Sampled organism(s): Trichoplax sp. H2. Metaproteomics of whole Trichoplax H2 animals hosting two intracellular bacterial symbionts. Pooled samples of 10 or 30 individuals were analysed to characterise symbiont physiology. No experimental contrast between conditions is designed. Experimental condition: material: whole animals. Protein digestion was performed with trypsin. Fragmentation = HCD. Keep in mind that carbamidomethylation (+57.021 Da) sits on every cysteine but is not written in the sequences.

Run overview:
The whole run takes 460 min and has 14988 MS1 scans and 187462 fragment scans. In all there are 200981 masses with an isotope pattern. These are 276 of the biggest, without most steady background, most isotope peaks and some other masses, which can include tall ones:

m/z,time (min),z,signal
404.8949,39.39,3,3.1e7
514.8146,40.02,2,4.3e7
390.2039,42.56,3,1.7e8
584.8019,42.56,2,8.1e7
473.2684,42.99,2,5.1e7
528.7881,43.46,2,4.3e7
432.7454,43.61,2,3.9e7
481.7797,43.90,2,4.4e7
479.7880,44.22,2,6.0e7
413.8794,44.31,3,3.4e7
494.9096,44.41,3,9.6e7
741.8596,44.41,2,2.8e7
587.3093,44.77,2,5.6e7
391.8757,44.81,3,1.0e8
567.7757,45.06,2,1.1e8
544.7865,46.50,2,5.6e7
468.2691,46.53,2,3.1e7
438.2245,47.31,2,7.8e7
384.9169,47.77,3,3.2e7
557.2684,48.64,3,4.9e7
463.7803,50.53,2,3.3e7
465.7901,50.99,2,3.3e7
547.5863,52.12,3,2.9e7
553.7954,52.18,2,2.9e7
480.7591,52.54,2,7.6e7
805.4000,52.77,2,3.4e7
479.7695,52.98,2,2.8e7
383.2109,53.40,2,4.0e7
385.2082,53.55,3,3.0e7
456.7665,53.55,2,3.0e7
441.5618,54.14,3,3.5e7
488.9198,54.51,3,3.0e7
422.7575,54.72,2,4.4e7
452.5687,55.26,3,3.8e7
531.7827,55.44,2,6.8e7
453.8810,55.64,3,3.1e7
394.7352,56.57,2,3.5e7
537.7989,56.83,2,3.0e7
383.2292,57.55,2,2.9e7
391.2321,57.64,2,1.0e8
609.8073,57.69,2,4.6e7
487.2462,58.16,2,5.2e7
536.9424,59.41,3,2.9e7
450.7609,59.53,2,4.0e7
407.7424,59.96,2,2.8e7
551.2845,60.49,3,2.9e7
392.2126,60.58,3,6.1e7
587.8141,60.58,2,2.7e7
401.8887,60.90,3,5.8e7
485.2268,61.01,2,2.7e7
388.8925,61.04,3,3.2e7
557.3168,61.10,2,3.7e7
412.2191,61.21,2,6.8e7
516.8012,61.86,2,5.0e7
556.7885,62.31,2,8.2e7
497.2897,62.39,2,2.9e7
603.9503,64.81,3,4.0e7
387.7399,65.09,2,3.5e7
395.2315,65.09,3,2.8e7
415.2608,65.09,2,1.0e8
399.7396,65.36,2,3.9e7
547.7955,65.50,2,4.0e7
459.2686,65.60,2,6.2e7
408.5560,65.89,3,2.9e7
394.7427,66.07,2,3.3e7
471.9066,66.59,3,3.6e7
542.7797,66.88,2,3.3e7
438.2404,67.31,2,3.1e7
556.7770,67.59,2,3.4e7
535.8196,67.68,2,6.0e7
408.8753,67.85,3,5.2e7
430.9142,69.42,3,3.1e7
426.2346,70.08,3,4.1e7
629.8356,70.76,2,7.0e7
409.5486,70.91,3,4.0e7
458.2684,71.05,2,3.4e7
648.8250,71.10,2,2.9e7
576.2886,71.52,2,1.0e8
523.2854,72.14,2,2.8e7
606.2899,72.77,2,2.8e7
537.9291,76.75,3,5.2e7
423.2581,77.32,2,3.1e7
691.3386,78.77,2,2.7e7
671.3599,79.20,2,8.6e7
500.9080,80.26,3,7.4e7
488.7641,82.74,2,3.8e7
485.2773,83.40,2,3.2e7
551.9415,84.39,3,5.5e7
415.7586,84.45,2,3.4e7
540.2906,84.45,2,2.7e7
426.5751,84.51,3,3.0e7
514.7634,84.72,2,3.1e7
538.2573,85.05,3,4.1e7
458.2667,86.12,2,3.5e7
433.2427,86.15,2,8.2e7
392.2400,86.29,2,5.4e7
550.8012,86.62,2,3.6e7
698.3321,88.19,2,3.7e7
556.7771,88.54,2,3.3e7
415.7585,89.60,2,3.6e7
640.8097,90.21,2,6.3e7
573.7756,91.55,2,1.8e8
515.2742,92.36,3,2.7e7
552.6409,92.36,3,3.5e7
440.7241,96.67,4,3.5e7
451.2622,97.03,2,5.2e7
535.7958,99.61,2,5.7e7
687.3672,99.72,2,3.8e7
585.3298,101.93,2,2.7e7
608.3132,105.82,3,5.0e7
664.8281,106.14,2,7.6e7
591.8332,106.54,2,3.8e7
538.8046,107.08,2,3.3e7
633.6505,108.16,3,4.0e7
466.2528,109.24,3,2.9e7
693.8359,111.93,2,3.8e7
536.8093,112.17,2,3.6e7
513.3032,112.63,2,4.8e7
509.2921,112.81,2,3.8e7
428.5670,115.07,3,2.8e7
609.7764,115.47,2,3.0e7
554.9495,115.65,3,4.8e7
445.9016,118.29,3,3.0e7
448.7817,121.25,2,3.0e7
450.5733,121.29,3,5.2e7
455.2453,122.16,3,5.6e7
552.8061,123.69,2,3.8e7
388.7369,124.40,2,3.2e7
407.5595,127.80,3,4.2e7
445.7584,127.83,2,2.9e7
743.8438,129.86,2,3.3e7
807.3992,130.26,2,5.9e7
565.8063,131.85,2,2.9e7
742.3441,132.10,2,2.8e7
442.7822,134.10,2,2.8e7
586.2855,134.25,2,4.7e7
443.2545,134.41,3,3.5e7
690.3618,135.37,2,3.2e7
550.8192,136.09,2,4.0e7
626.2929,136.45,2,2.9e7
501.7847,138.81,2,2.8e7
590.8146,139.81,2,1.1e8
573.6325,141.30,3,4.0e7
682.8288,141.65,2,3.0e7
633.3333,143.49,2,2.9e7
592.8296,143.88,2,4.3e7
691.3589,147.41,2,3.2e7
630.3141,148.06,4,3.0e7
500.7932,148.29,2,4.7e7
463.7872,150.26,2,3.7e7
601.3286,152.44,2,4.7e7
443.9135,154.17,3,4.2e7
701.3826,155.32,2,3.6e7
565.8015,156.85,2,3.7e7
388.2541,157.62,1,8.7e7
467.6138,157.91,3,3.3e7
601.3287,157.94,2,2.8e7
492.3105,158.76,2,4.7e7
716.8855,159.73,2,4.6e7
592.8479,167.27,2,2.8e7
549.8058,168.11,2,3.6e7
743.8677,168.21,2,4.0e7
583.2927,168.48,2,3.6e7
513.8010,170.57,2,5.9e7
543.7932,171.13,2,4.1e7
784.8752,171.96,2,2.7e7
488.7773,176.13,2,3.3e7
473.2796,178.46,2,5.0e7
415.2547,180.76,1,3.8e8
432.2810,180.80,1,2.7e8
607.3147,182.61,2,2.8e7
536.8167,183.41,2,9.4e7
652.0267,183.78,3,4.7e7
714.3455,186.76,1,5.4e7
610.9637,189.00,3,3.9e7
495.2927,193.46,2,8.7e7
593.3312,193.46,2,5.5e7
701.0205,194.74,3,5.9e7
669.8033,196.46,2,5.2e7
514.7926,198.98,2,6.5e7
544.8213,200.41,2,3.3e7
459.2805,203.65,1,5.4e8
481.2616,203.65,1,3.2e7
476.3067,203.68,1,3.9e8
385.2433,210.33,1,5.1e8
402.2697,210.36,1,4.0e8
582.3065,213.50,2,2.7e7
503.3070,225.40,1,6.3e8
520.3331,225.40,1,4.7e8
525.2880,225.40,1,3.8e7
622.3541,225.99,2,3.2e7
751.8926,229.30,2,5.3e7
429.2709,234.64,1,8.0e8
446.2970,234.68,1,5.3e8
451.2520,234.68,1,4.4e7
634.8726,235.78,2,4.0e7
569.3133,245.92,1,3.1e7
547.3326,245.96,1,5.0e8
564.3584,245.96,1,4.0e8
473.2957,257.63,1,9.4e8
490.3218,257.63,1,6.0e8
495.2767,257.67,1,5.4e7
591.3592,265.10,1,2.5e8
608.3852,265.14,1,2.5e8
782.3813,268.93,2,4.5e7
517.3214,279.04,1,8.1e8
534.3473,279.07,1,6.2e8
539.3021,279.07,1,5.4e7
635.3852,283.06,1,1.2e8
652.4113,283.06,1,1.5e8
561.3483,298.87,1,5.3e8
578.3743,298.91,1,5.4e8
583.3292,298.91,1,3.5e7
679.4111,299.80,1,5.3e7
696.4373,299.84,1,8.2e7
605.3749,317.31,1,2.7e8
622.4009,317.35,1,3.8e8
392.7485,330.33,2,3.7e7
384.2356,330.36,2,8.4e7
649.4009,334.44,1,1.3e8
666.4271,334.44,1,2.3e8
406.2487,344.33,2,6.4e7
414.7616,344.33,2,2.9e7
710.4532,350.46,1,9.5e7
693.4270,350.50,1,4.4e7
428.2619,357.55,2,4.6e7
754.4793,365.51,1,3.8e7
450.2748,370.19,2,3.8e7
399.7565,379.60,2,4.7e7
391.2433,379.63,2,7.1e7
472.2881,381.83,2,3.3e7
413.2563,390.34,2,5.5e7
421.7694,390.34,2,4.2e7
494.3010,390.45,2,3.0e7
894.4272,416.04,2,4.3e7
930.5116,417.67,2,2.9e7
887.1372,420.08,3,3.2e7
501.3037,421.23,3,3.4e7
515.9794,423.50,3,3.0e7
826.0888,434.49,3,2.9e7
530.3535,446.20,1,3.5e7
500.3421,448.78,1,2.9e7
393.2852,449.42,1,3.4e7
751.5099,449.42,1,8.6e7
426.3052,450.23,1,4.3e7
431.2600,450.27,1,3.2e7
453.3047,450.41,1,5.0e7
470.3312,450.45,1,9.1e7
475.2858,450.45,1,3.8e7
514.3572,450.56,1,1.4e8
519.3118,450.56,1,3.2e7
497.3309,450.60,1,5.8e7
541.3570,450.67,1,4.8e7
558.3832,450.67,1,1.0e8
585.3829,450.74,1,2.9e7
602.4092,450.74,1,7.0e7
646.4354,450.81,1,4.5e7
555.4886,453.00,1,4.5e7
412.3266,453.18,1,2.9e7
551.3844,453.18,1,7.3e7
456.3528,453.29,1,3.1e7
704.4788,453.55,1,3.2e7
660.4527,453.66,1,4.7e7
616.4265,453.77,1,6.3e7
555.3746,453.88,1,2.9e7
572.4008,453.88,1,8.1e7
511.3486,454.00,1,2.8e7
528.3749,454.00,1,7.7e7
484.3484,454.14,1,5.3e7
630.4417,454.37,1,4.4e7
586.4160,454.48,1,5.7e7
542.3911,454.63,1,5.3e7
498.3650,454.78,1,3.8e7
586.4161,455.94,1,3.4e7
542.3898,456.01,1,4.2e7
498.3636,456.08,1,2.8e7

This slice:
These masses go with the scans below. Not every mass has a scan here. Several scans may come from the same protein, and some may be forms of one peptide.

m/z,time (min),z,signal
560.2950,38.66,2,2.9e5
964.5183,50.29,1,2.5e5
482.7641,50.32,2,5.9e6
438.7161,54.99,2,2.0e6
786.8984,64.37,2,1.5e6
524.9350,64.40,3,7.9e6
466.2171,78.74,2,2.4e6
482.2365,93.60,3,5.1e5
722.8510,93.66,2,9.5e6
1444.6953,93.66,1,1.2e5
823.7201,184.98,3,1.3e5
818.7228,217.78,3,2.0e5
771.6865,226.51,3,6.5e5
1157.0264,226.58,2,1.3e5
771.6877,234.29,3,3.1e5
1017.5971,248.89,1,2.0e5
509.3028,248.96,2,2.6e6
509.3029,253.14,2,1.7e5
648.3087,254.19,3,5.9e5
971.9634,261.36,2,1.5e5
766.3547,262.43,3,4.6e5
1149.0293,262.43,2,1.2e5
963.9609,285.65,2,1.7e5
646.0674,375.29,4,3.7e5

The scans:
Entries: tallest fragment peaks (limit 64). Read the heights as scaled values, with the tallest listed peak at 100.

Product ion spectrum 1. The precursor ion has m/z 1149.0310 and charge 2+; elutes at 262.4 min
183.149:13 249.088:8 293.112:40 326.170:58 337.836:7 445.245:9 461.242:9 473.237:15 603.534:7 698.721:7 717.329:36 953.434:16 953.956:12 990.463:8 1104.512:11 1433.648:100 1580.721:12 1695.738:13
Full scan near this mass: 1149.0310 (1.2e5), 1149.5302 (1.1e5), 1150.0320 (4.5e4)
Peptide: YEVPIDFPTMNTNDQAATNR [0.90]
Interpreted peaks:
183.149 13 ?
249.088 8 ?
293.112 40 b2
326.170 58 internal EVP
337.836 7 ?
445.245 9 ?
461.242 9 y4
473.237 15 ?
603.534 7 ?
698.721 7 ?
717.329 36 y13^2
953.434 16 y17^2
953.956 12 ?
990.463 8 y9
1104.512 11 y10
1433.648 100 y13
1580.721 12 y14
1695.738 13 y15

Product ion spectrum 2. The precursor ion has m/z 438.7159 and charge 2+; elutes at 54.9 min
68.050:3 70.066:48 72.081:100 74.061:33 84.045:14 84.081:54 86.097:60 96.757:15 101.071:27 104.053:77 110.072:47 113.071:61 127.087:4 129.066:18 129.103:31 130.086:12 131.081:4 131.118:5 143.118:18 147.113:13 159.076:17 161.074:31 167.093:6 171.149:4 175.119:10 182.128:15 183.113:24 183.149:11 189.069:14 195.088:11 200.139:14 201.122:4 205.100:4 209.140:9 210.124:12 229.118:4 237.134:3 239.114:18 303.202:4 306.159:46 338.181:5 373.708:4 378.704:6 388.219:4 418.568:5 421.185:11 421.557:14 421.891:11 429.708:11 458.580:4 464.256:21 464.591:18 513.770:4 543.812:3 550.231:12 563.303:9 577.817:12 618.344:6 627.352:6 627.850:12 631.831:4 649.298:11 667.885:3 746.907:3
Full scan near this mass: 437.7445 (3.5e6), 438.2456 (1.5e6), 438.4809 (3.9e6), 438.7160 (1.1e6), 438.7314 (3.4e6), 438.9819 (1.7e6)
Peptide: QVVEDMR [0.99]
Interpreted peaks:
68.050 3 ?
70.066 48 ?
72.081 100 immonium V
74.061 33 ?
84.045 14 immonium E-18
84.081 54 ?
86.097 60 ?
96.757 15 ?
101.071 27 a1
104.053 77 immonium M
110.072 47 ?
113.071 61 ?
127.087 4 ?
129.066 18 ?
129.103 31 ?
130.086 12 ?
131.081 4 ?
131.118 5 ?
143.118 18 ?
147.113 13 ?
159.076 17 ?
161.074 31 ?
167.093 6 ?
171.149 4 ?
175.119 10 y1
182.128 15 ?
183.113 24 ?
183.149 11 ?
189.069 14 ?
195.088 11 ?
200.139 14 a2
201.122 4 ?
205.100 4 ?
209.140 9 ?
210.124 12 b2-18
229.118 4 ?
237.134 3 ?
239.114 18 ?
303.202 4 ?
306.159 46 y2
338.181 5 ?
373.708 4 ?
378.704 6 ?
388.219 4 ?
418.568 5 ?
421.185 11 y3
421.557 14 ?
421.891 11 ?
429.708 11 p-18^2
458.580 4 ?
464.256 21 ?
464.591 18 ?
513.770 4 ?
543.812 3 ?
550.231 12 y4
563.303 9 ?
577.817 12 ?
618.344 6 ?
627.352 6 ?
627.850 12 ?
631.831 4 ?
649.298 11 y5
667.885 3 ?
746.907 3 ?

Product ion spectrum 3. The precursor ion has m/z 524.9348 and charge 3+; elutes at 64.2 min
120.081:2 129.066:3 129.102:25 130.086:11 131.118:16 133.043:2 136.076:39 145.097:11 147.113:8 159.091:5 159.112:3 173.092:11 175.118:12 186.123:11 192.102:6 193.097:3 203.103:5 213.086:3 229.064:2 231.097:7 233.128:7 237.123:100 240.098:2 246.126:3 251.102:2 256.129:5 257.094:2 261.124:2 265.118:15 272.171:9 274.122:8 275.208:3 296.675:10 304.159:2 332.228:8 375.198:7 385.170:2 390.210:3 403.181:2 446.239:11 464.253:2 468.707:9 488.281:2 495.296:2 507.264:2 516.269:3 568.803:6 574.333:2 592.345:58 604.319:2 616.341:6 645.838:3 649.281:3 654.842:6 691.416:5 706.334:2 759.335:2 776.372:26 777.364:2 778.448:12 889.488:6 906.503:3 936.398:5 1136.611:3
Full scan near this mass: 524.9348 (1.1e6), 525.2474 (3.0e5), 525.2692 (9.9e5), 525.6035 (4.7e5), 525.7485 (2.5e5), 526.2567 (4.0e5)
Peptide: TYTATEQSVPYGKK [0.99]
Interpreted peaks:
120.081 2 ?
129.066 3 ?
129.102 25 y1-18
130.086 11 y1-17
131.118 16 ?
133.043 2 ?
136.076 39 immonium Y
145.097 11 internal TA-28
147.113 8 y1
159.091 5 ?
159.112 3 ?
173.092 11 internal TA
175.118 12 ?
186.123 11 internal GK
192.102 6 ?
193.097 3 ?
203.103 5 internal TE-28
213.086 3 internal TE-18
229.064 2 ?
231.097 7 internal TE
233.128 7 internal PY-28
237.123 100 a2
240.098 2 ?
246.126 3 ?
251.102 2 ?
256.129 5 ?
257.094 2 ?
261.124 2 internal PY
265.118 15 b2
272.171 9 ?
274.122 8 ?
275.208 3 y2
296.675 10 y5^2
304.159 2 ?
332.228 8 y3
375.198 7 ?
385.170 2 ?
390.210 3 ?
403.181 2 internal TATE
446.239 11 internal PYGK
464.253 2 ?
468.707 9 ?
488.281 2 ?
495.296 2 y4
507.264 2 ?
516.269 3 ?
568.803 6 y10^2
574.333 2 ?
592.345 58 y5
604.319 2 y11^2
616.341 6 ?
645.838 3 y12-18^2
649.281 3 b6-18
654.842 6 y12^2
691.416 5 y6
706.334 2 ?
759.335 2 ?
776.372 26 ?
777.364 2 ?
778.448 12 y7
889.488 6 y8-17
906.503 3 y8
936.398 5 ?
1136.611 3 ?
Another precursor seems to contribute: LCCQLAER (2+, m/z 525.25): y1 175.118, b2 274.122, y2 304.159, y3 375.198, y4 488.281, y5 616.341, y6 776.372, y7 936.398

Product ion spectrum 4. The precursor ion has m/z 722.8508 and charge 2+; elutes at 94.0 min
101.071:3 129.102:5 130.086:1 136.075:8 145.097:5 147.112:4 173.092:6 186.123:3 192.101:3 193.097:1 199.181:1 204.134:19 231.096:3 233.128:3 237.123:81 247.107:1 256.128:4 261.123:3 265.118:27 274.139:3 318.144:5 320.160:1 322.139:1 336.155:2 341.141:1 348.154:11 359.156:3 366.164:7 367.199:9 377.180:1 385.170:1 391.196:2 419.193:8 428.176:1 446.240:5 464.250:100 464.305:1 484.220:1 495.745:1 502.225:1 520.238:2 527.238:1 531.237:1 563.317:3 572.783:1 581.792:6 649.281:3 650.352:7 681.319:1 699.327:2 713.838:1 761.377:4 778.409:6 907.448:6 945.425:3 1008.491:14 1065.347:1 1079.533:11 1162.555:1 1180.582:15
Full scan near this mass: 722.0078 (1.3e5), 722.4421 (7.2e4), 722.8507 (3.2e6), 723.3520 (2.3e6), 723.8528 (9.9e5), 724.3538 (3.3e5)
Against scan 3, the neutral mass is about 128.10 Da lighter. Recurring here: scan 3's b2 and y1. Moved by the same mass: scan 3's y3 to 204.134 (y2 here), y4 to 367.199 (y3 here), y5 to 464.250 (y4 here), y6 to 563.317 (y5 here), y7 to 650.352 (y6 here).
Peptide: TYTATEQSVPYGK [0.99]
Interpreted peaks:
101.071 3 immonium Q
129.102 5 y1-18
130.086 1 y1-17
136.075 8 immonium Y
145.097 5 internal TA-28
147.112 4 y1
173.092 6 internal TA
186.123 3 y2-18
192.101 3 ?
193.097 1 ?
199.181 1 ?
204.134 19 y2
231.096 3 internal TE
233.128 3 internal PY-28
237.123 81 a2
247.107 1 b2-18
256.128 4 internal TAT-18
261.123 3 internal PY
265.118 27 b2
274.139 3 internal TAT
318.144 5 internal PYG
320.160 1 ?
322.139 1 ?
336.155 2 internal YTA
341.141 1 ?
348.154 11 b3-18
359.156 3 internal TEQ
366.164 7 b3
367.199 9 y3
377.180 1 ?
385.170 1 ?
391.196 2 ?
419.193 8 b4-18
428.176 1 ?
446.240 5 y4-18
464.250 100 y4
464.305 1 ?
484.220 1 ?
495.745 1 y9-18^2
502.225 1 ?
520.238 2 b5-18
527.238 1 ?
531.237 1 ?
563.317 3 y5
572.783 1 ?
581.792 6 y11-18^2
649.281 3 b6-18
650.352 7 y6
681.319 1 ?
699.327 2 ?
713.838 1 p-18^2
761.377 4 y7-17
778.409 6 y7
907.448 6 y8
945.425 3 ?
1008.491 14 y9
1065.347 1 ?
1079.533 11 y10
1162.555 1 ?
1180.582 15 y11

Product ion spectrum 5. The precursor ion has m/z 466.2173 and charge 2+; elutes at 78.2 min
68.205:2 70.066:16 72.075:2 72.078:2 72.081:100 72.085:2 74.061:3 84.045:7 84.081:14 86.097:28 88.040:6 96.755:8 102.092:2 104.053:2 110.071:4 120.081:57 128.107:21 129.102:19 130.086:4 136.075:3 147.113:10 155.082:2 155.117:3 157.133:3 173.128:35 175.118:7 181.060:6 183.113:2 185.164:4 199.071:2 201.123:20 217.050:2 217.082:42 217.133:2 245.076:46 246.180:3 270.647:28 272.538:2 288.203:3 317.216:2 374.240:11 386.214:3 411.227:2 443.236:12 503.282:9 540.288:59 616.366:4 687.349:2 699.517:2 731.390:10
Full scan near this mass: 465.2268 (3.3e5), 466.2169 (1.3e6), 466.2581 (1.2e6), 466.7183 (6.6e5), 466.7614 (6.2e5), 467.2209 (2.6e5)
Peptide: DEFPGPNR [0.99]
Interpreted peaks:
68.205 2 ?
70.066 16 immonium P
72.075 2 ?
72.078 2 ?
72.081 100 ?
72.085 2 ?
74.061 3 ?
84.045 7 immonium E-18
84.081 14 ?
86.097 28 ?
88.040 6 a1
96.755 8 ?
102.092 2 ?
104.053 2 ?
110.071 4 ?
120.081 57 immonium F
128.107 21 ?
129.102 19 ?
130.086 4 ?
136.075 3 ?
147.113 10 ?
155.082 2 internal PG
155.117 3 ?
157.133 3 ?
173.128 35 ?
175.118 7 y1
181.060 6 ?
183.113 2 ?
185.164 4 ?
199.071 2 ?
201.123 20 ?
217.050 2 ?
217.082 42 a2
217.133 2 ?
245.076 46 b2
246.180 3 ?
270.647 28 y5^2
272.538 2 ?
288.203 3 ?
317.216 2 ?
374.240 11 ?
386.214 3 y3
411.227 2 ?
443.236 12 y4
503.282 9 ?
540.288 59 y5
616.366 4 ?
687.349 2 y6
699.517 2 ?
731.390 10 ?
Another precursor seems to contribute: VTDLEGAVK (2+, m/z 466.26): y1 147.113, b2 201.123, y2 246.180, y3 317.216, y4 374.240, y5 503.282, y6 616.366, y7 731.390

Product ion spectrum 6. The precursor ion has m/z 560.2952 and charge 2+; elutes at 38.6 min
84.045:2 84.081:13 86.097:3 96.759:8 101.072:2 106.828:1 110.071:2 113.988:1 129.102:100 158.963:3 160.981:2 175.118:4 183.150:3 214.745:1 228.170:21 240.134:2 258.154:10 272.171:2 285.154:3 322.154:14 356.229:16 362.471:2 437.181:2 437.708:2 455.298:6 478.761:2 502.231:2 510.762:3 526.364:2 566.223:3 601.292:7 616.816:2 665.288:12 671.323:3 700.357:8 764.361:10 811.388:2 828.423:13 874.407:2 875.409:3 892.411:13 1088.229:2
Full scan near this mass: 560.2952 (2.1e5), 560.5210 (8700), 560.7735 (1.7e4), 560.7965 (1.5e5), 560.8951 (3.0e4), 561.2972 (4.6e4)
Peptide: VKQVVEDM(ox)R [0.99]
Interpreted peaks:
84.045 2 immonium E-18
84.081 13 immonium K-17
86.097 3 ?
96.759 8 ?
101.072 2 immonium Q
106.828 1 ?
110.071 2 ?
113.988 1 ?
129.102 100 ?
158.963 3 ?
160.981 2 ?
175.118 4 y1
183.150 3 ?
214.745 1 ?
228.170 21 b2
240.134 2 ?
258.154 10 y2-64
272.171 2 ?
285.154 3 ?
322.154 14 y2
356.229 16 b3
362.471 2 ?
437.181 2 y3
437.708 2 y7-18^2
455.298 6 b4
478.761 2 y8-64^2
502.231 2 ?
510.762 3 y8^2
526.364 2 ?
566.223 3 y4
601.292 7 y5-64
616.816 2 ?
665.288 12 y5
671.323 3 ?
700.357 8 y6-64
764.361 10 y6
811.388 2 ?
828.423 13 y7-64
874.407 2 y7-18
875.409 3 ?
892.411 13 y7
1088.229 2 ?

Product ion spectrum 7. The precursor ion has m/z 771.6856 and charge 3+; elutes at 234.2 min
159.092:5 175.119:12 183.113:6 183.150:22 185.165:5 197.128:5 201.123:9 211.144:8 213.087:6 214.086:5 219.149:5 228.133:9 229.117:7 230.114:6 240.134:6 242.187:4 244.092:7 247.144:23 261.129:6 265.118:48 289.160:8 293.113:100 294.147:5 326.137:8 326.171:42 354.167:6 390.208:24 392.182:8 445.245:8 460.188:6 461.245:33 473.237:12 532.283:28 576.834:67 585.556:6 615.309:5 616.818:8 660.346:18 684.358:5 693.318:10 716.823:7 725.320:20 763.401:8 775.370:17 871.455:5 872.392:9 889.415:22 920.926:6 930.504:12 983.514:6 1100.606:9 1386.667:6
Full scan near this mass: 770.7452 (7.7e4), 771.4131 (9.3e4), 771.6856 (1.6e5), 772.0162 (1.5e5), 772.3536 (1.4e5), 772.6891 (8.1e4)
Relative to scan 1, the neutral mass is about 15.99 Da heavier. Shared peaks include that scan's b2 and y4. Shifted by that mass, divided by the ion's charge: that scan's y13^2 to 725.320.
Peptide: YEVPIDFPTM(ox)NTNDQAATNR [0.99]
Interpreted peaks:
159.092 5 ?
175.119 12 y1
183.113 6 ?
183.150 22 internal PI-28
185.165 5 ?
197.128 5 internal VP
201.123 9 internal EV-28
211.144 8 internal PI
213.087 6 ?
214.086 5 ?
219.149 5 ?
228.133 9 ?
229.117 7 internal EV
230.114 6 ?
240.134 6 ?
242.187 4 ?
244.092 7 internal DQ
247.144 23 ?
261.129 6 ?
265.118 48 a2
289.160 8 y2
293.113 100 b2
294.147 5 ?
326.137 8 ?
326.171 42 internal EVP
354.167 6 ?
390.208 24 y3
392.182 8 b3
445.245 8 ?
460.188 6 internal PTM(ox)N
461.245 33 y4
473.237 12 internal PIDF
532.283 28 y5
576.834 67 ?
585.556 6 ?
615.309 5 ?
616.818 8 ?
660.346 18 y6
684.358 5 ?
693.318 10 y13-64^2
716.823 7 ?
725.320 20 y13^2
763.401 8 ?
775.370 17 y7
871.455 5 ?
872.392 9 y8-17
889.415 22 y8
920.926 6 ?
930.504 12 ?
983.514 6 ?
1100.606 9 ?
1386.667 6 ?

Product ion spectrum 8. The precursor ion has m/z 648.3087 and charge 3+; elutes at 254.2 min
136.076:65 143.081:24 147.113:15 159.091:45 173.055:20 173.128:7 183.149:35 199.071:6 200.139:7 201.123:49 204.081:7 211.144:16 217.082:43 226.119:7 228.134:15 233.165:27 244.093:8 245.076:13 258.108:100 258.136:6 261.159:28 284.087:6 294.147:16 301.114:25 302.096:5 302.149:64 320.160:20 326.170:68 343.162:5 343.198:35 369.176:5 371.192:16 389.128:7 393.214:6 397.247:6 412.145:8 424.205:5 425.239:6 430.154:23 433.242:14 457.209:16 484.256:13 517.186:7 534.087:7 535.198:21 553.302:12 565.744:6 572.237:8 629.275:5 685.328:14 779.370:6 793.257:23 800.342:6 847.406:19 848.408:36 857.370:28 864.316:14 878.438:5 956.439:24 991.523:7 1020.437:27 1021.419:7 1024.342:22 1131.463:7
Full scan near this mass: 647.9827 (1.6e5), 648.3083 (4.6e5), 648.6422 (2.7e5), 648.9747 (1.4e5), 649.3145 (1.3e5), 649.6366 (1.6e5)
Peptide: AADIPLDVQYGDLDYM(ox)K [0.99]
Interpreted peaks:
136.076 65 immonium Y
143.081 24 b2
147.113 15 y1
159.091 45 ?
173.055 20 ?
173.128 7 ?
183.149 35 ?
199.071 6 ?
200.139 7 ?
201.123 49 ?
204.081 7 ?
211.144 16 ?
217.082 43 ?
226.119 7 ?
228.134 15 ?
233.165 27 ?
244.093 8 ?
245.076 13 ?
258.108 100 b3
258.136 6 ?
261.159 28 ?
284.087 6 ?
294.147 16 y2
301.114 25 ?
302.096 5 ?
302.149 64 ?
320.160 20 ?
326.170 68 internal DIP
343.162 5 y5^2
343.198 35 a4
369.176 5 ?
371.192 16 b4
389.128 7 ?
393.214 6 y3-64
397.247 6 ?
412.145 8 ?
424.205 5 ?
425.239 6 internal PLDV
430.154 23 ?
433.242 14 ?
457.209 16 y3
484.256 13 ?
517.186 7 ?
534.087 7 ?
535.198 21 ?
553.302 12 ?
565.744 6 y9-18^2
572.237 8 y4
629.275 5 ?
685.328 14 ?
779.370 6 ?
793.257 23 ?
800.342 6 y6
847.406 19 ?
848.408 36 ?
857.370 28 y7
864.316 14 ?
878.438 5 ?
956.439 24 y8-64
991.523 7 ?
1020.437 27 y8
1021.419 7 ?
1024.342 22 ?
1131.463 7 y9-17

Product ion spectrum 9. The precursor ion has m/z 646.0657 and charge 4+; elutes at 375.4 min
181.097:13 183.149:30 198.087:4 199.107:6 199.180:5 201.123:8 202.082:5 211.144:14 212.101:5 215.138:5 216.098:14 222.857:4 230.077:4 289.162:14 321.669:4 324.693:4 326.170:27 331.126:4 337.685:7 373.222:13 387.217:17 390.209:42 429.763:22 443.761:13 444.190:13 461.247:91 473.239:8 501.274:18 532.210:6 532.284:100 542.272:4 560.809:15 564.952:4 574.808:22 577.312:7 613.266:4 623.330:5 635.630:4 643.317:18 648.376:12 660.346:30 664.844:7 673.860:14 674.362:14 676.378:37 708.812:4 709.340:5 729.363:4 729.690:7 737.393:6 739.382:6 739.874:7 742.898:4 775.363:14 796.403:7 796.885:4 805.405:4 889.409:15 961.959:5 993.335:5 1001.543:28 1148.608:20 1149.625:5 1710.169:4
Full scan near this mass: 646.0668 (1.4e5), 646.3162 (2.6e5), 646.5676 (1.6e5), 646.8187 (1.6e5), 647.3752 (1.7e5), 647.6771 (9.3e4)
Relative to scan 7, this peptide measures about 268.20 Da heavier. The peaks in common include that scan's y2, y3, y4, y5, y6, y7 and y8.
Peptide: KRYEVPIDFPTMNTNDQAATNR [0.99]
Interpreted peaks:
181.097 13 internal PT-18
183.149 30 internal PI-28
198.087 4 internal NT-18
199.107 6 internal PT
199.180 5 ?
201.123 8 ?
202.082 5 internal ND-28
211.144 14 internal PI
212.101 5 ?
215.138 5 ?
216.098 14 internal NT
222.857 4 ?
230.077 4 internal ND
289.162 14 y2
321.669 4 y6-18^2
324.693 4 ?
326.170 27 internal EVP
331.126 4 internal TND
337.685 7 ?
373.222 13 ?
387.217 17 b6^2
390.209 42 y3
429.763 22 ?
443.761 13 b7^2
444.190 13 internal PTMN
461.247 91 y4
473.239 8 internal PIDF
501.274 18 b8^2
532.210 6 ?
532.284 100 y5
542.272 4 ?
560.809 15 ?
564.952 4 b14^3
574.808 22 b9^2
577.312 7 b4
613.266 4 ?
623.330 5 b10^2
635.630 4 ?
643.317 18 y6-17
648.376 12 ?
660.346 30 y6
664.844 7 ?
673.860 14 b11^2
674.362 14 b11^2 13C
676.378 37 b5
708.812 4 y13-17^2
709.340 5 ?
729.363 4 ?
729.690 7 ?
737.393 6 ?
739.382 6 b12^2
739.874 7 ?
742.898 4 ?
775.363 14 y7
796.403 7 b13^2
796.885 4 ?
805.405 4 ?
889.409 15 y8
961.959 5 ?
993.335 5 ?
1001.543 28 b8
1148.608 20 b9
1149.625 5 ?
1710.169 4 ?

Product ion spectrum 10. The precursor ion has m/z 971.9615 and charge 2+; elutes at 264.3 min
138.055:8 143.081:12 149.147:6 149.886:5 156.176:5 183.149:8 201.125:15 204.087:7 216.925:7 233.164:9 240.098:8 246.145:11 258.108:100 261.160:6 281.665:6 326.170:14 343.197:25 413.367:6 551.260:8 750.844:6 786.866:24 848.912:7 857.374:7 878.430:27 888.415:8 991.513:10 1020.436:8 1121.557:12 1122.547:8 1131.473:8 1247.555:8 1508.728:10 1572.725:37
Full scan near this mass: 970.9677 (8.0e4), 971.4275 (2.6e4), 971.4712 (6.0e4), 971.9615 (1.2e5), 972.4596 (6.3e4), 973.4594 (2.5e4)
The same neutral mass as scan 8, in a different charge state, but 10 min later. Shared peaks include that scan's b2, b3, y7 and y8.
Peptide: AADIPLDVQYGDLDYM(ox)K [0.90]
Interpreted peaks:
138.055 8 ?
143.081 12 b2
149.147 6 ?
149.886 5 ?
156.176 5 ?
183.149 8 ?
201.125 15 ?
204.087 7 ?
216.925 7 ?
233.164 9 ?
240.098 8 b3-18
246.145 11 ?
258.108 100 b3
261.160 6 ?
281.665 6 ?
326.170 14 internal DIP
343.197 25 ?
413.367 6 ?
551.260 8 ?
750.844 6 ?
786.866 24 y13^2
848.912 7 ?
857.374 7 y7
878.430 27 ?
888.415 8 ?
991.513 10 ?
1020.436 8 y8
1121.557 12 ?
1122.547 8 ?
1131.473 8 y9-17
1247.555 8 y10
1508.728 10 y13-64
1572.725 37 y13

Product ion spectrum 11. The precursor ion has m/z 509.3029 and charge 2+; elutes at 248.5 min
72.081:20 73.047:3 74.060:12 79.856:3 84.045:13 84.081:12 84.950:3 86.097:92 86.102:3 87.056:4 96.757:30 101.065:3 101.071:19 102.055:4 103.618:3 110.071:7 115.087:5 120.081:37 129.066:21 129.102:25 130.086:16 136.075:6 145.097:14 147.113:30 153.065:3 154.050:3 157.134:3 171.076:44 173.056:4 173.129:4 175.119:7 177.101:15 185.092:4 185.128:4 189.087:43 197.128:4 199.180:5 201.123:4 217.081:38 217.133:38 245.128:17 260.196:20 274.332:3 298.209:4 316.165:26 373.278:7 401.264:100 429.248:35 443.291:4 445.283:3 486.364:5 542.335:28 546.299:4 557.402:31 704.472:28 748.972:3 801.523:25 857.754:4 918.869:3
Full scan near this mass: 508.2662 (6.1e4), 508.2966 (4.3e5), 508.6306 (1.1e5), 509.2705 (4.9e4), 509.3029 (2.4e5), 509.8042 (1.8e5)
Peptide: TDPFAIIIK [0.99]
Interpreted peaks:
72.081 20 ?
73.047 3 ?
74.060 12 a1
79.856 3 ?
84.045 13 ?
84.081 12 immonium K-17
84.950 3 ?
86.097 92 immonium L/I
86.102 3 ?
87.056 4 ?
96.757 30 ?
101.065 3 ?
101.071 19 ?
102.055 4 ?
103.618 3 ?
110.071 7 ?
115.087 5 ?
120.081 37 immonium F
129.066 21 ?
129.102 25 y1-18
130.086 16 y1-17
136.075 6 ?
145.097 14 ?
147.113 30 y1
153.065 3 ?
154.050 3 ?
157.134 3 internal AI-28
171.076 44 ?
173.056 4 ?
173.129 4 ?
175.119 7 ?
177.101 15 ?
185.092 4 ?
185.128 4 internal AI
189.087 43 a2
197.128 4 ?
199.180 5 ?
201.123 4 ?
217.081 38 b2
217.133 38 internal PF-28
245.128 17 internal PF
260.196 20 y2
274.332 3 ?
298.209 4 ?
316.165 26 internal PFA
373.278 7 y3
401.264 100 y7^2
429.248 35 internal PFAI
443.291 4 ?
445.283 3 internal FAII
486.364 5 y4
542.335 28 internal PFAII
546.299 4 ?
557.402 31 y5
704.472 28 y6
748.972 3 ?
801.523 25 y7
857.754 4 ?
918.869 3 ?

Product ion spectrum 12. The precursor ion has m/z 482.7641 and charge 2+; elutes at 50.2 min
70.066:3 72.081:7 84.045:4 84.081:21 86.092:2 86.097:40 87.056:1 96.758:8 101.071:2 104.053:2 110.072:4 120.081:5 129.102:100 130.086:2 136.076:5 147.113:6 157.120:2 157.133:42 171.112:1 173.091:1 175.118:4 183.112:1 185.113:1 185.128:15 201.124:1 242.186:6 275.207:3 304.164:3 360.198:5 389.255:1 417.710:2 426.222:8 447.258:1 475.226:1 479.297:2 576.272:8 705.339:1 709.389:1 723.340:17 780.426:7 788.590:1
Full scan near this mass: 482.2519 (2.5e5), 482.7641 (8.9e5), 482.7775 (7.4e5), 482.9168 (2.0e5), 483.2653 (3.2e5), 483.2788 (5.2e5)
Peptide: IKFTDNAR [0.95]
Interpreted peaks:
70.066 3 ?
72.081 7 ?
84.045 4 ?
84.081 21 immonium K-17
86.092 2 ?
86.097 40 immonium L/I
87.056 1 immonium N
96.758 8 ?
101.071 2 ?
104.053 2 ?
110.072 4 ?
120.081 5 immonium F
129.102 100 ?
130.086 2 ?
136.076 5 ?
147.113 6 ?
157.120 2 ?
157.133 42 ?
171.112 1 ?
173.091 1 ?
175.118 4 y1
183.112 1 ?
185.113 1 ?
185.128 15 ?
201.124 1 ?
242.186 6 b2
275.207 3 ?
304.164 3 ?
360.198 5 y3
389.255 1 b3
417.710 2 y7-17^2
426.222 8 y7^2
447.258 1 ?
475.226 1 y4
479.297 2 ?
576.272 8 y5
705.339 1 ?
709.389 1 ?
723.340 17 y6
780.426 7 ?
788.590 1 ?

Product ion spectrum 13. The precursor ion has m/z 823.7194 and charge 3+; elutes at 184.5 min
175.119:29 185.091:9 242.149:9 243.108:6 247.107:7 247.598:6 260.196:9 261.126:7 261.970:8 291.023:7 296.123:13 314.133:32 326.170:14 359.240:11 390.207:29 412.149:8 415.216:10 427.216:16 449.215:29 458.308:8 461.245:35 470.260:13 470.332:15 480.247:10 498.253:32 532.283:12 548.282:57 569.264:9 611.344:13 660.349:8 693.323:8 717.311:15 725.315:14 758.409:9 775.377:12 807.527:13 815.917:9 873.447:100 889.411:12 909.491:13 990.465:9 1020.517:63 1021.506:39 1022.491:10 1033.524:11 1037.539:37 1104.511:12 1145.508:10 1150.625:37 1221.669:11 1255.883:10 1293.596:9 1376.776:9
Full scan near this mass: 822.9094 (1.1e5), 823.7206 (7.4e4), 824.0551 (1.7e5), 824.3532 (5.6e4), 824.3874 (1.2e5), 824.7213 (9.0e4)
Relative to scan 7, the neutral mass is about 156.10 Da heavier. Shared peaks include that scan's y1, y3, y4, y5, y6, y7, y8 and y13^2. Shifted by that mass: that scan's b2 to 449.215 (b3 here), b3 to 548.282 (b4 here).
Peptide: RYEVPIDFPTM(ox)NTNDQAATNR [0.99]
Interpreted peaks:
175.119 29 y1
185.091 9 ?
242.149 9 ?
243.108 6 ?
247.107 7 ?
247.598 6 ?
260.196 9 ?
261.126 7 ?
261.970 8 ?
291.023 7 ?
296.123 13 ?
314.133 32 ?
326.170 14 internal EVP
359.240 11 ?
390.207 29 y3
412.149 8 ?
415.216 10 ?
427.216 16 ?
449.215 29 b3
458.308 8 ?
461.245 35 y4
470.260 13 ?
470.332 15 ?
480.247 10 ?
498.253 32 ?
532.283 12 y5
548.282 57 b4
569.264 9 ?
611.344 13 ?
660.349 8 y6
693.323 8 y13-64^2
717.311 15 ?
725.315 14 y13^2
758.409 9 b6
775.377 12 y7
807.527 13 ?
815.917 9 ?
873.447 100 b7
889.411 12 y8
909.491 13 ?
990.465 9 y9
1020.517 63 b8
1021.506 39 ?
1022.491 10 ?
1033.524 11 ?
1037.539 37 ?
1104.511 12 y10
1145.508 10 ?
1150.625 37 ?
1221.669 11 ?
1255.883 10 ?
1293.596 9 ?
1376.776 9 ?

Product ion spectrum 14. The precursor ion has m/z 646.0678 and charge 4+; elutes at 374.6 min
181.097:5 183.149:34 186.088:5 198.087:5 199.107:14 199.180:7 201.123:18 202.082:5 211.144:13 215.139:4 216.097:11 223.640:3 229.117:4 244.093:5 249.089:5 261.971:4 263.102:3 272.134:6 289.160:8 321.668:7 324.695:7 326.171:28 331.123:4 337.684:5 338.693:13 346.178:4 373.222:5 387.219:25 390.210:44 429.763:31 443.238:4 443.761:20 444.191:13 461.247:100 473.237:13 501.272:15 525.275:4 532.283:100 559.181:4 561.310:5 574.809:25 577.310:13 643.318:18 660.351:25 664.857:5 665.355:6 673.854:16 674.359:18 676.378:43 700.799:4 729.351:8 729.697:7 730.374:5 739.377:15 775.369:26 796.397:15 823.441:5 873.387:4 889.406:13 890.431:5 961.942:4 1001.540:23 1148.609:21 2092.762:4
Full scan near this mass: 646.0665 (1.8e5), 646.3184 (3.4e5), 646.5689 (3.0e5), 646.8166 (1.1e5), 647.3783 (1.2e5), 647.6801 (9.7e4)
Same precursor as scan 9. Shared peaks include scan 9's b12^2, b13^2, y2, y3, y4, y5, y7 and y8.
Peptide: KRYEVPIDFPTMNTNDQAATNR [0.99]
Interpreted peaks:
181.097 5 internal PT-18
183.149 34 internal PI-28
186.088 5 ?
198.087 5 internal NT-18
199.107 14 internal PT
199.180 7 ?
201.123 18 internal EV-28
202.082 5 ?
211.144 13 internal PI
215.139 4 ?
216.097 11 internal NT
223.640 3 ?
229.117 4 internal EV
244.093 5 internal DQ
249.089 5 ?
261.971 4 ?
263.102 3 internal DF
272.134 6 y2-17
289.160 8 y2
321.668 7 y6-18^2
324.695 7 ?
326.171 28 internal EVP
331.123 4 internal TND
337.684 5 ?
338.693 13 b5^2
346.178 4 internal FPT
373.222 5 ?
387.219 25 b6^2
390.210 44 y3
429.763 31 ?
443.238 4 y4-18
443.761 20 b7^2
444.191 13 internal PTMN
461.247 100 y4
473.237 13 internal PIDF
501.272 15 b8^2
525.275 4 ?
532.283 100 y5
559.181 4 ?
561.310 5 ?
574.809 25 b9^2
577.310 13 b4
643.318 18 y6-17
660.351 25 ?
664.857 5 b11-18^2
665.355 6 b11-18^2 13C
673.854 16 b11^2
674.359 18 b11^2 13C
676.378 43 b5
700.799 4 ?
729.351 8 ?
729.697 7 ?
730.374 5 b12-18^2
739.377 15 b12^2
775.369 26 y7
796.397 15 b13^2
823.441 5 ?
873.387 4 ?
889.406 13 y8
890.431 5 ?
961.942 4 ?
1001.540 23 b8
1148.609 21 b9
2092.762 4 ?

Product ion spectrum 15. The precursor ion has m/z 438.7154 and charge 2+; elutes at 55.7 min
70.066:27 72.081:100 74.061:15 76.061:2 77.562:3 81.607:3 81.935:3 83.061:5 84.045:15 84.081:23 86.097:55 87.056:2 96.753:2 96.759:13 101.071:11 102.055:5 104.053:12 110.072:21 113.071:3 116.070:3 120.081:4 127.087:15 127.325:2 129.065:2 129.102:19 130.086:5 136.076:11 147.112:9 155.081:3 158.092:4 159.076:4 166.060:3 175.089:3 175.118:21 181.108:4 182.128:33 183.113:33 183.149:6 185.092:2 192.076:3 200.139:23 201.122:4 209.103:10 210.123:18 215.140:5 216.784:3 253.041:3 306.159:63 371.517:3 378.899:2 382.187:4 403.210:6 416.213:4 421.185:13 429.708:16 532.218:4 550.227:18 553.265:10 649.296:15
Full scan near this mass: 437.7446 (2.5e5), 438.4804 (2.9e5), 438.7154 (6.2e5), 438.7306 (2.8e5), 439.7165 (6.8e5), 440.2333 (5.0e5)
Same precursor as scan 2. The peaks in common include scan 2's y1, y2, y3, y4 and y5.
Peptide: QVVEDMR [0.99]
Interpreted peaks:
70.066 27 ?
72.081 100 immonium V
74.061 15 ?
76.061 2 ?
77.562 3 ?
81.607 3 ?
81.935 3 ?
83.061 5 ?
84.045 15 immonium E-18
84.081 23 ?
86.097 55 ?
87.056 2 ?
96.753 2 ?
96.759 13 ?
101.071 11 a1
102.055 5 immonium E
104.053 12 immonium M
110.072 21 ?
113.071 3 ?
116.070 3 ?
120.081 4 ?
127.087 15 ?
127.325 2 ?
129.065 2 ?
129.102 19 ?
130.086 5 ?
136.076 11 ?
147.112 9 ?
155.081 3 ?
158.092 4 y1-17
159.076 4 ?
166.060 3 ?
175.089 3 ?
175.118 21 y1
181.108 4 ?
182.128 33 ?
183.113 33 ?
183.149 6 ?
185.092 2 ?
192.076 3 ?
200.139 23 a2
201.122 4 ?
209.103 10 ?
210.123 18 b2-18
215.140 5 ?
216.784 3 ?
253.041 3 ?
306.159 63 y2
371.517 3 ?
378.899 2 ?
382.187 4 ?
403.210 6 ?
416.213 4 ?
421.185 13 y3
429.708 16 p-18^2
532.218 4 y4-18
550.227 18 y4
553.265 10 b5-18
649.296 15 y5

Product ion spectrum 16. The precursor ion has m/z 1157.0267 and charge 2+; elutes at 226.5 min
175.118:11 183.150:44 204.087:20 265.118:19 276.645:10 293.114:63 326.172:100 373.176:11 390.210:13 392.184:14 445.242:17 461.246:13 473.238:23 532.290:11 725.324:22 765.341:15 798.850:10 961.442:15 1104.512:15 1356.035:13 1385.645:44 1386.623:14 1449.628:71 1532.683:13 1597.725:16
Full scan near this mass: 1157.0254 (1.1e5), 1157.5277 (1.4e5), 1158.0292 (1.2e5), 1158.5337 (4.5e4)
The same neutral mass as scan 7, in a different charge state, but 8 min earlier. Shared peaks include that scan's b2, b3, y1, y3, y4, y5 and y13^2.
Peptide: YEVPIDFPTM(ox)NTNDQAATNR [0.90]
Interpreted peaks:
175.118 11 y1
183.150 44 ?
204.087 20 ?
265.118 19 a2
276.645 10 ?
293.114 63 b2
326.172 100 internal EVP
373.176 11 y3-17
390.210 13 y3
392.184 14 b3
445.242 17 ?
461.246 13 y4
473.238 23 internal PIDF
532.290 11 y5
725.324 22 y13^2
765.341 15 ?
798.850 10 y14^2
961.442 15 y17^2
1104.512 15 y10
1356.035 13 ?
1385.645 44 y13-64
1386.623 14 ?
1449.628 71 y13
1532.683 13 ?
1597.725 16 ?

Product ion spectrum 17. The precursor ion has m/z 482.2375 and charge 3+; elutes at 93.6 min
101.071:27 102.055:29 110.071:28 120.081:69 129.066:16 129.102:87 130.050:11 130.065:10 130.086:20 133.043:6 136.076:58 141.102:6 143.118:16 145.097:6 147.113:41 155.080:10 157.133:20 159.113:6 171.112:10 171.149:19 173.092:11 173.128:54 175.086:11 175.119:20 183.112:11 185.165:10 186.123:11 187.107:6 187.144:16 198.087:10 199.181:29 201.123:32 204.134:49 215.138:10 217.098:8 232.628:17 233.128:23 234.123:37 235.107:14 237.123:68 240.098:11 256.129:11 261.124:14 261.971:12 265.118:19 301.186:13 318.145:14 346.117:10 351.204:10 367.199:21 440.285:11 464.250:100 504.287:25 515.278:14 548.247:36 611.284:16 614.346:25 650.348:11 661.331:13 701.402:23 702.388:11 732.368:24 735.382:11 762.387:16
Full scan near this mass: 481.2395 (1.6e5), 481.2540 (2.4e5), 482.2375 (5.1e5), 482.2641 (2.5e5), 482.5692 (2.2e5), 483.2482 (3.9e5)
The same neutral mass as scan 4, in a different charge state and at about the same time. The peaks in common include scan 4's b2, y1, y2, y3, y4 and y6.
Peptide: TYTATEQSVPYGK [0.99]
Interpreted peaks:
101.071 27 immonium Q
102.055 29 immonium E
110.071 28 ?
120.081 69 ?
129.066 16 ?
129.102 87 y1-18
130.050 11 ?
130.065 10 ?
130.086 20 y1-17
133.043 6 ?
136.076 58 immonium Y
141.102 6 ?
143.118 16 ?
145.097 6 ?
147.113 41 y1
155.080 10 ?
157.133 20 ?
159.113 6 ?
171.112 10 ?
171.149 19 ?
173.092 11 ?
173.128 54 ?
175.086 11 ?
175.119 20 ?
183.112 11 ?
185.165 10 ?
186.123 11 y2-18
187.107 6 y2-17
187.144 16 ?
198.087 10 ?
199.181 29 ?
201.123 32 ?
204.134 49 y2
215.138 10 ?
217.098 8 ?
232.628 17 y4^2
233.128 23 ?
234.123 37 ?
235.107 14 ?
237.123 68 a2
240.098 11 ?
256.129 11 ?
261.124 14 ?
261.971 12 ?
265.118 19 b2
301.186 13 ?
318.145 14 internal PYG
346.117 10 ?
351.204 10 ?
367.199 21 y3
440.285 11 ?
464.250 100 y4
504.287 25 ?
515.278 14 ?
548.247 36 ?
611.284 16 ?
614.346 25 ?
650.348 11 y6
661.331 13 ?
701.402 23 ?
702.388 11 ?
732.368 24 ?
735.382 11 ?
762.387 16 ?
Another precursor seems to contribute: KVASEVVAISCGPK (3+, m/z 482.27): y3 301.186, b5 515.278, y5 548.247, b6 614.346, y6 661.331, y7 732.368

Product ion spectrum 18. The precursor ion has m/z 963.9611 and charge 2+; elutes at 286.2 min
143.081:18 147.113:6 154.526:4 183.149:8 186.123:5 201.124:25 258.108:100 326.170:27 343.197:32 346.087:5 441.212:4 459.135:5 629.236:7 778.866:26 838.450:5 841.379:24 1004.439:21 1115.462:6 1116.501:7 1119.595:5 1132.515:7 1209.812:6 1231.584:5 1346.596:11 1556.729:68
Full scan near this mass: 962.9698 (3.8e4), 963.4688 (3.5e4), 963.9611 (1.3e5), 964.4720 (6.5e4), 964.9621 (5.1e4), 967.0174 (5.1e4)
Relative to scan 8, the neutral mass is about 16.00 Da lighter. Recurring here: that scan's b2, b3 and y1. Shifted by that mass: scan 8's y3 to 441.212, y7 to 841.379, y8 to 1004.439.
Peptide: AADIPLDVQYGDLDYMK [0.99]
Interpreted peaks:
143.081 18 b2
147.113 6 y1
154.526 4 ?
183.149 8 ?
186.123 5 ?
201.124 25 ?
258.108 100 b3
326.170 27 internal DIP
343.197 32 ?
346.087 5 ?
441.212 4 y3
459.135 5 ?
629.236 7 ?
778.866 26 y13^2
838.450 5 ?
841.379 24 y7
1004.439 21 y8
1115.462 6 y9-17
1116.501 7 ?
1119.595 5 ?
1132.515 7 ?
1209.812 6 ?
1231.584 5 ?
1346.596 11 y11
1556.729 68 y13

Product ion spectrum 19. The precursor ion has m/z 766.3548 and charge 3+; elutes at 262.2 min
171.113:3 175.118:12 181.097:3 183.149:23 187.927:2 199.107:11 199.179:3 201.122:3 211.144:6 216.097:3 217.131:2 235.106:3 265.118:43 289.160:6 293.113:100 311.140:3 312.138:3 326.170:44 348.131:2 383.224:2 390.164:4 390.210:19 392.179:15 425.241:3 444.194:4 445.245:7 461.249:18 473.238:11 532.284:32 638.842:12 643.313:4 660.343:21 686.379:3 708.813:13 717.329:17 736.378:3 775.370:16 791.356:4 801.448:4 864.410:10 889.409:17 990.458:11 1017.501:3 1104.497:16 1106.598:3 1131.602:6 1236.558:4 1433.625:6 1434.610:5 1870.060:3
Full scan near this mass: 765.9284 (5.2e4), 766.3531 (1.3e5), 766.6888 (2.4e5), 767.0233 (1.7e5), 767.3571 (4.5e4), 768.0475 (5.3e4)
Same neutral mass as scan 1, at another charge and at about the same time. Recurring here: scan 1's b2, y4, y9, y10, y13 and y13^2.
Peptide: YEVPIDFPTMNTNDQAATNR [0.99]
Interpreted peaks:
171.113 3 internal PT-28
175.118 12 y1
181.097 3 internal PT-18
183.149 23 internal PI-28
187.927 2 ?
199.107 11 internal PT
199.179 3 ?
201.122 3 ?
211.144 6 internal PI
216.097 3 internal NT
217.131 2 ?
235.106 3 ?
265.118 43 a2
289.160 6 y2
293.113 100 b2
311.140 3 ?
312.138 3 ?
326.170 44 internal EVP
348.131 2 ?
383.224 2 ?
390.164 4 ?
390.210 19 y3
392.179 15 b3
425.241 3 internal VPID
444.194 4 internal PTMN
445.245 7 ?
461.249 18 y4
473.238 11 internal PIDF
532.284 32 y5
638.842 12 ?
643.313 4 y6-17
660.343 21 y6
686.379 3 ?
708.813 13 y13-17^2
717.329 17 y13^2
736.378 3 ?
775.370 16 y7
791.356 4 ?
801.448 4 ?
864.410 10 b7
889.409 17 y8
990.458 11 y9
1017.501 3 ?
1104.497 16 y10
1106.598 3 ?
1131.602 6 ?
1236.558 4 ?
1433.625 6 y13
1434.610 5 ?
1870.060 3 ?

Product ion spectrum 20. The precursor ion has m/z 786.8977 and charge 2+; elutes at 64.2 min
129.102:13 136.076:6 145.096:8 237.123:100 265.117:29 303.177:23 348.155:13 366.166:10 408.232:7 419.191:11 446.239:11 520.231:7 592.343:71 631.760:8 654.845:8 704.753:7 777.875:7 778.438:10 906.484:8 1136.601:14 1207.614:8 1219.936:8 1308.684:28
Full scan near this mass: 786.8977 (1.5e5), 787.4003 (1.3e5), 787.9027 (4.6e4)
The same neutral mass as scan 3, in a different charge state and at about the same time. Shared peaks include scan 3's b2, y5, y7 and y12^2.
Peptide: TYTATEQSVPYGKK [0.90]
Interpreted peaks:
129.102 13 y1-18
136.076 6 immonium Y
145.096 8 ?
237.123 100 a2
265.117 29 b2
303.177 23 ?
348.155 13 b3-18
366.166 10 b3
408.232 7 ?
419.191 11 b4-18
446.239 11 internal PYGK
520.231 7 b5-18
592.343 71 y5
631.760 8 ?
654.845 8 y12^2
704.753 7 ?
777.875 7 ?
778.438 10 y7
906.484 8 ?
1136.601 14 y10
1207.614 8 y11
1219.936 8 ?
1308.684 28 y12

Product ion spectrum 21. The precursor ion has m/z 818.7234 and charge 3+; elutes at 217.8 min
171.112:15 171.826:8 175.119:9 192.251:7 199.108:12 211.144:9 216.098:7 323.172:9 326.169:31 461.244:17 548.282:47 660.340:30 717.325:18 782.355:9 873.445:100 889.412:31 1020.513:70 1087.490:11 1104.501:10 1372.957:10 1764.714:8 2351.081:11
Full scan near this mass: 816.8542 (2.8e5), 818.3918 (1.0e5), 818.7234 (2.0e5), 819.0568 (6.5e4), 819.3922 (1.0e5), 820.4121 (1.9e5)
Peptide: RYEVPIDFPTMNTNDQAATNR as its M+1 isotope [0.90]
Interpreted peaks:
171.112 15 internal PT-28
171.826 8 ?
175.119 9 y1
192.251 7 ?
199.108 12 internal PT
211.144 9 internal PI
216.098 7 internal NT
323.172 9 b5^2
326.169 31 internal EVP
461.244 17 y4
548.282 47 b4
660.340 30 y6
717.325 18 y13^2
782.355 9 ?
873.445 100 b7
889.412 31 y8
1020.513 70 b8
1087.490 11 ?
1104.501 10 y10
1372.957 10 ?
1764.714 8 ?
2351.081 11 ?

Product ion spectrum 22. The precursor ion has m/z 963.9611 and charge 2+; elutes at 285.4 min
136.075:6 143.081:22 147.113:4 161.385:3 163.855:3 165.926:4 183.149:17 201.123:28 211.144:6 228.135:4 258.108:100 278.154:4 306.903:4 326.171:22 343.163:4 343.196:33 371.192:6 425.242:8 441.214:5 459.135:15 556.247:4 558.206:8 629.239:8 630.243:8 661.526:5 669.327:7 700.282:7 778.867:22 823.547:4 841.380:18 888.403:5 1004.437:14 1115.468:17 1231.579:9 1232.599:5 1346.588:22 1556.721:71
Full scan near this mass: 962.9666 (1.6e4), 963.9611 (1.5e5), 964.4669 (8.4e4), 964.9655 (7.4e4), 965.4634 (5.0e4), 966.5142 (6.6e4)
Same precursor as scan 18. Shared peaks include scan 18's b3, y1, y3, y7, y8, y11, y13 and y13^2.
Peptide: AADIPLDVQYGDLDYMK [0.99]
Interpreted peaks:
136.075 6 immonium Y
143.081 22 b2
147.113 4 y1
161.385 3 ?
163.855 3 ?
165.926 4 ?
183.149 17 internal IP-28
201.123 28 ?
211.144 6 internal IP
228.135 4 internal VQ
258.108 100 b3
278.154 4 y2
306.903 4 ?
326.171 22 internal DIP
343.163 4 internal DVQ
343.196 33 a4
371.192 6 b4
425.242 8 internal PLDV
441.214 5 y3
459.135 15 ?
556.247 4 y4
558.206 8 ?
629.239 8 ?
630.243 8 ?
661.526 5 ?
669.327 7 y5
700.282 7 ?
778.867 22 y13^2
823.547 4 ?
841.380 18 y7
888.403 5 ?
1004.437 14 y8
1115.468 17 y9-17
1231.579 9 y10
1232.599 5 ?
1346.588 22 y11
1556.721 71 y13

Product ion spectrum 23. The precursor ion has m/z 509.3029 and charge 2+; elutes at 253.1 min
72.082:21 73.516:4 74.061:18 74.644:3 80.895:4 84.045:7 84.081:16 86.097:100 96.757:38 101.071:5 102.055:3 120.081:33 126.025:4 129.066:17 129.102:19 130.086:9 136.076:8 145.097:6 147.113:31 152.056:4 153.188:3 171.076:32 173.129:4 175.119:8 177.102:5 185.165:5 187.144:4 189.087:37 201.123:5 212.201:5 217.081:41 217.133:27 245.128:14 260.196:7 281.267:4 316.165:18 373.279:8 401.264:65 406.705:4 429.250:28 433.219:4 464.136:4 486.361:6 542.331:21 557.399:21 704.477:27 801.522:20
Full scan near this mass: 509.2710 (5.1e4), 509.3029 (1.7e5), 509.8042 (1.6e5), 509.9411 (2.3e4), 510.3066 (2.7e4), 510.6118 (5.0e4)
Same precursor as scan 11, but 5 min later. Shared peaks include scan 11's b2, y1, y2, y3, y4, y5, y7 and y7^2.
Peptide: TDPFAIIIK [0.99]
Interpreted peaks:
72.082 21 ?
73.516 4 ?
74.061 18 a1
74.644 3 ?
80.895 4 ?
84.045 7 ?
84.081 16 immonium K-17
86.097 100 immonium L/I
96.757 38 ?
101.071 5 ?
102.055 3 ?
120.081 33 immonium F
126.025 4 ?
129.066 17 ?
129.102 19 y1-18
130.086 9 y1-17
136.076 8 ?
145.097 6 ?
147.113 31 y1
152.056 4 ?
153.188 3 ?
171.076 32 ?
173.129 4 ?
175.119 8 ?
177.102 5 ?
185.165 5 ?
187.144 4 ?
189.087 37 a2
201.123 5 ?
212.201 5 ?
217.081 41 b2
217.133 27 internal PF-28
245.128 14 internal PF
260.196 7 y2
281.267 4 ?
316.165 18 internal PFA
373.279 8 y3
401.264 65 y7^2
406.705 4 ?
429.250 28 internal PFAI
433.219 4 ?
464.136 4 ?
486.361 6 y4
542.331 21 internal PFAII
557.399 21 y5
704.477 27 ?
801.522 20 y7

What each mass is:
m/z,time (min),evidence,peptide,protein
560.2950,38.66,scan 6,VKQVVEDM(ox)R,P-type domain-containing protein (B3RWC4)
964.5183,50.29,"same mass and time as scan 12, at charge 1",IKFTDNAR,P-type domain-containing protein (B3RWC4)
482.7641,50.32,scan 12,IKFTDNAR,P-type domain-containing protein (B3RWC4)
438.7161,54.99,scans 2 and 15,QVVEDMR,P-type domain-containing protein (B3RWC4)
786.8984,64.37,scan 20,TYTATEQSVPYGKK,P-type domain-containing protein (B3RWC4)
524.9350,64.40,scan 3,TYTATEQSVPYGKK,P-type domain-containing protein (B3RWC4)
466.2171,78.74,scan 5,DEFPGPNR,P-type domain-containing protein (B3RWC4)
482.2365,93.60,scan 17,TYTATEQSVPYGK,P-type domain-containing protein (B3RWC4)
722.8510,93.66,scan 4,TYTATEQSVPYGK,P-type domain-containing protein (B3RWC4)
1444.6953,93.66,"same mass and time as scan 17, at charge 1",TYTATEQSVPYGK,P-type domain-containing protein (B3RWC4)
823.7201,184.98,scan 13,RYEVPIDFPTM(ox)NTNDQAATNR,P-type domain-containing protein (B3RWC4)
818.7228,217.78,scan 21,RYEVPIDFPTMNTNDQAATNR as its M+1 isotope,P-type domain-containing protein (B3RWC4)
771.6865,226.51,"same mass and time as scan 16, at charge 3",YEVPIDFPTM(ox)NTNDQAATNR,P-type domain-containing protein (B3RWC4)
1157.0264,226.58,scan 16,YEVPIDFPTM(ox)NTNDQAATNR,P-type domain-containing protein (B3RWC4)
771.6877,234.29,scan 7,YEVPIDFPTM(ox)NTNDQAATNR,P-type domain-containing protein (B3RWC4)
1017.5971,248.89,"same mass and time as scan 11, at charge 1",TDPFAIIIK,P-type domain-containing protein (B3RWC4)
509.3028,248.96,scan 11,TDPFAIIIK,P-type domain-containing protein (B3RWC4)
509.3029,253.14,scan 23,TDPFAIIIK,P-type domain-containing protein (B3RWC4)
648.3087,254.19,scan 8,AADIPLDVQYGDLDYM(ox)K,P-type domain-containing protein (B3RWC4)
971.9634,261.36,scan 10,AADIPLDVQYGDLDYM(ox)K,P-type domain-containing protein (B3RWC4)
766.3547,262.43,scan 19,YEVPIDFPTMNTNDQAATNR,P-type domain-containing protein (B3RWC4)
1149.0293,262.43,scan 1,YEVPIDFPTMNTNDQAATNR,P-type domain-containing protein (B3RWC4)
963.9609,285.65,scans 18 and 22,AADIPLDVQYGDLDYMK,P-type domain-containing protein (B3RWC4)
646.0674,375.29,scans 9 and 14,KRYEVPIDFPTMNTNDQAATNR,P-type domain-containing protein (B3RWC4)

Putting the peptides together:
- Scans 1, 2, 3, 4, 5, 6, 7, 8, 9, 10, 11, 12, 13, 14, 15, 16, 17, 18, 19, 20, 21, 22 and 23: 11 peptides of P-type domain-containing protein (TRIADDRAFT_25103, B3RWC4, Trichoplax adhaerens). These scans cover residues 994-1007, 1041-1070, 1078-1086, 1147-1154 and 1250-1275 of its 1730 residues.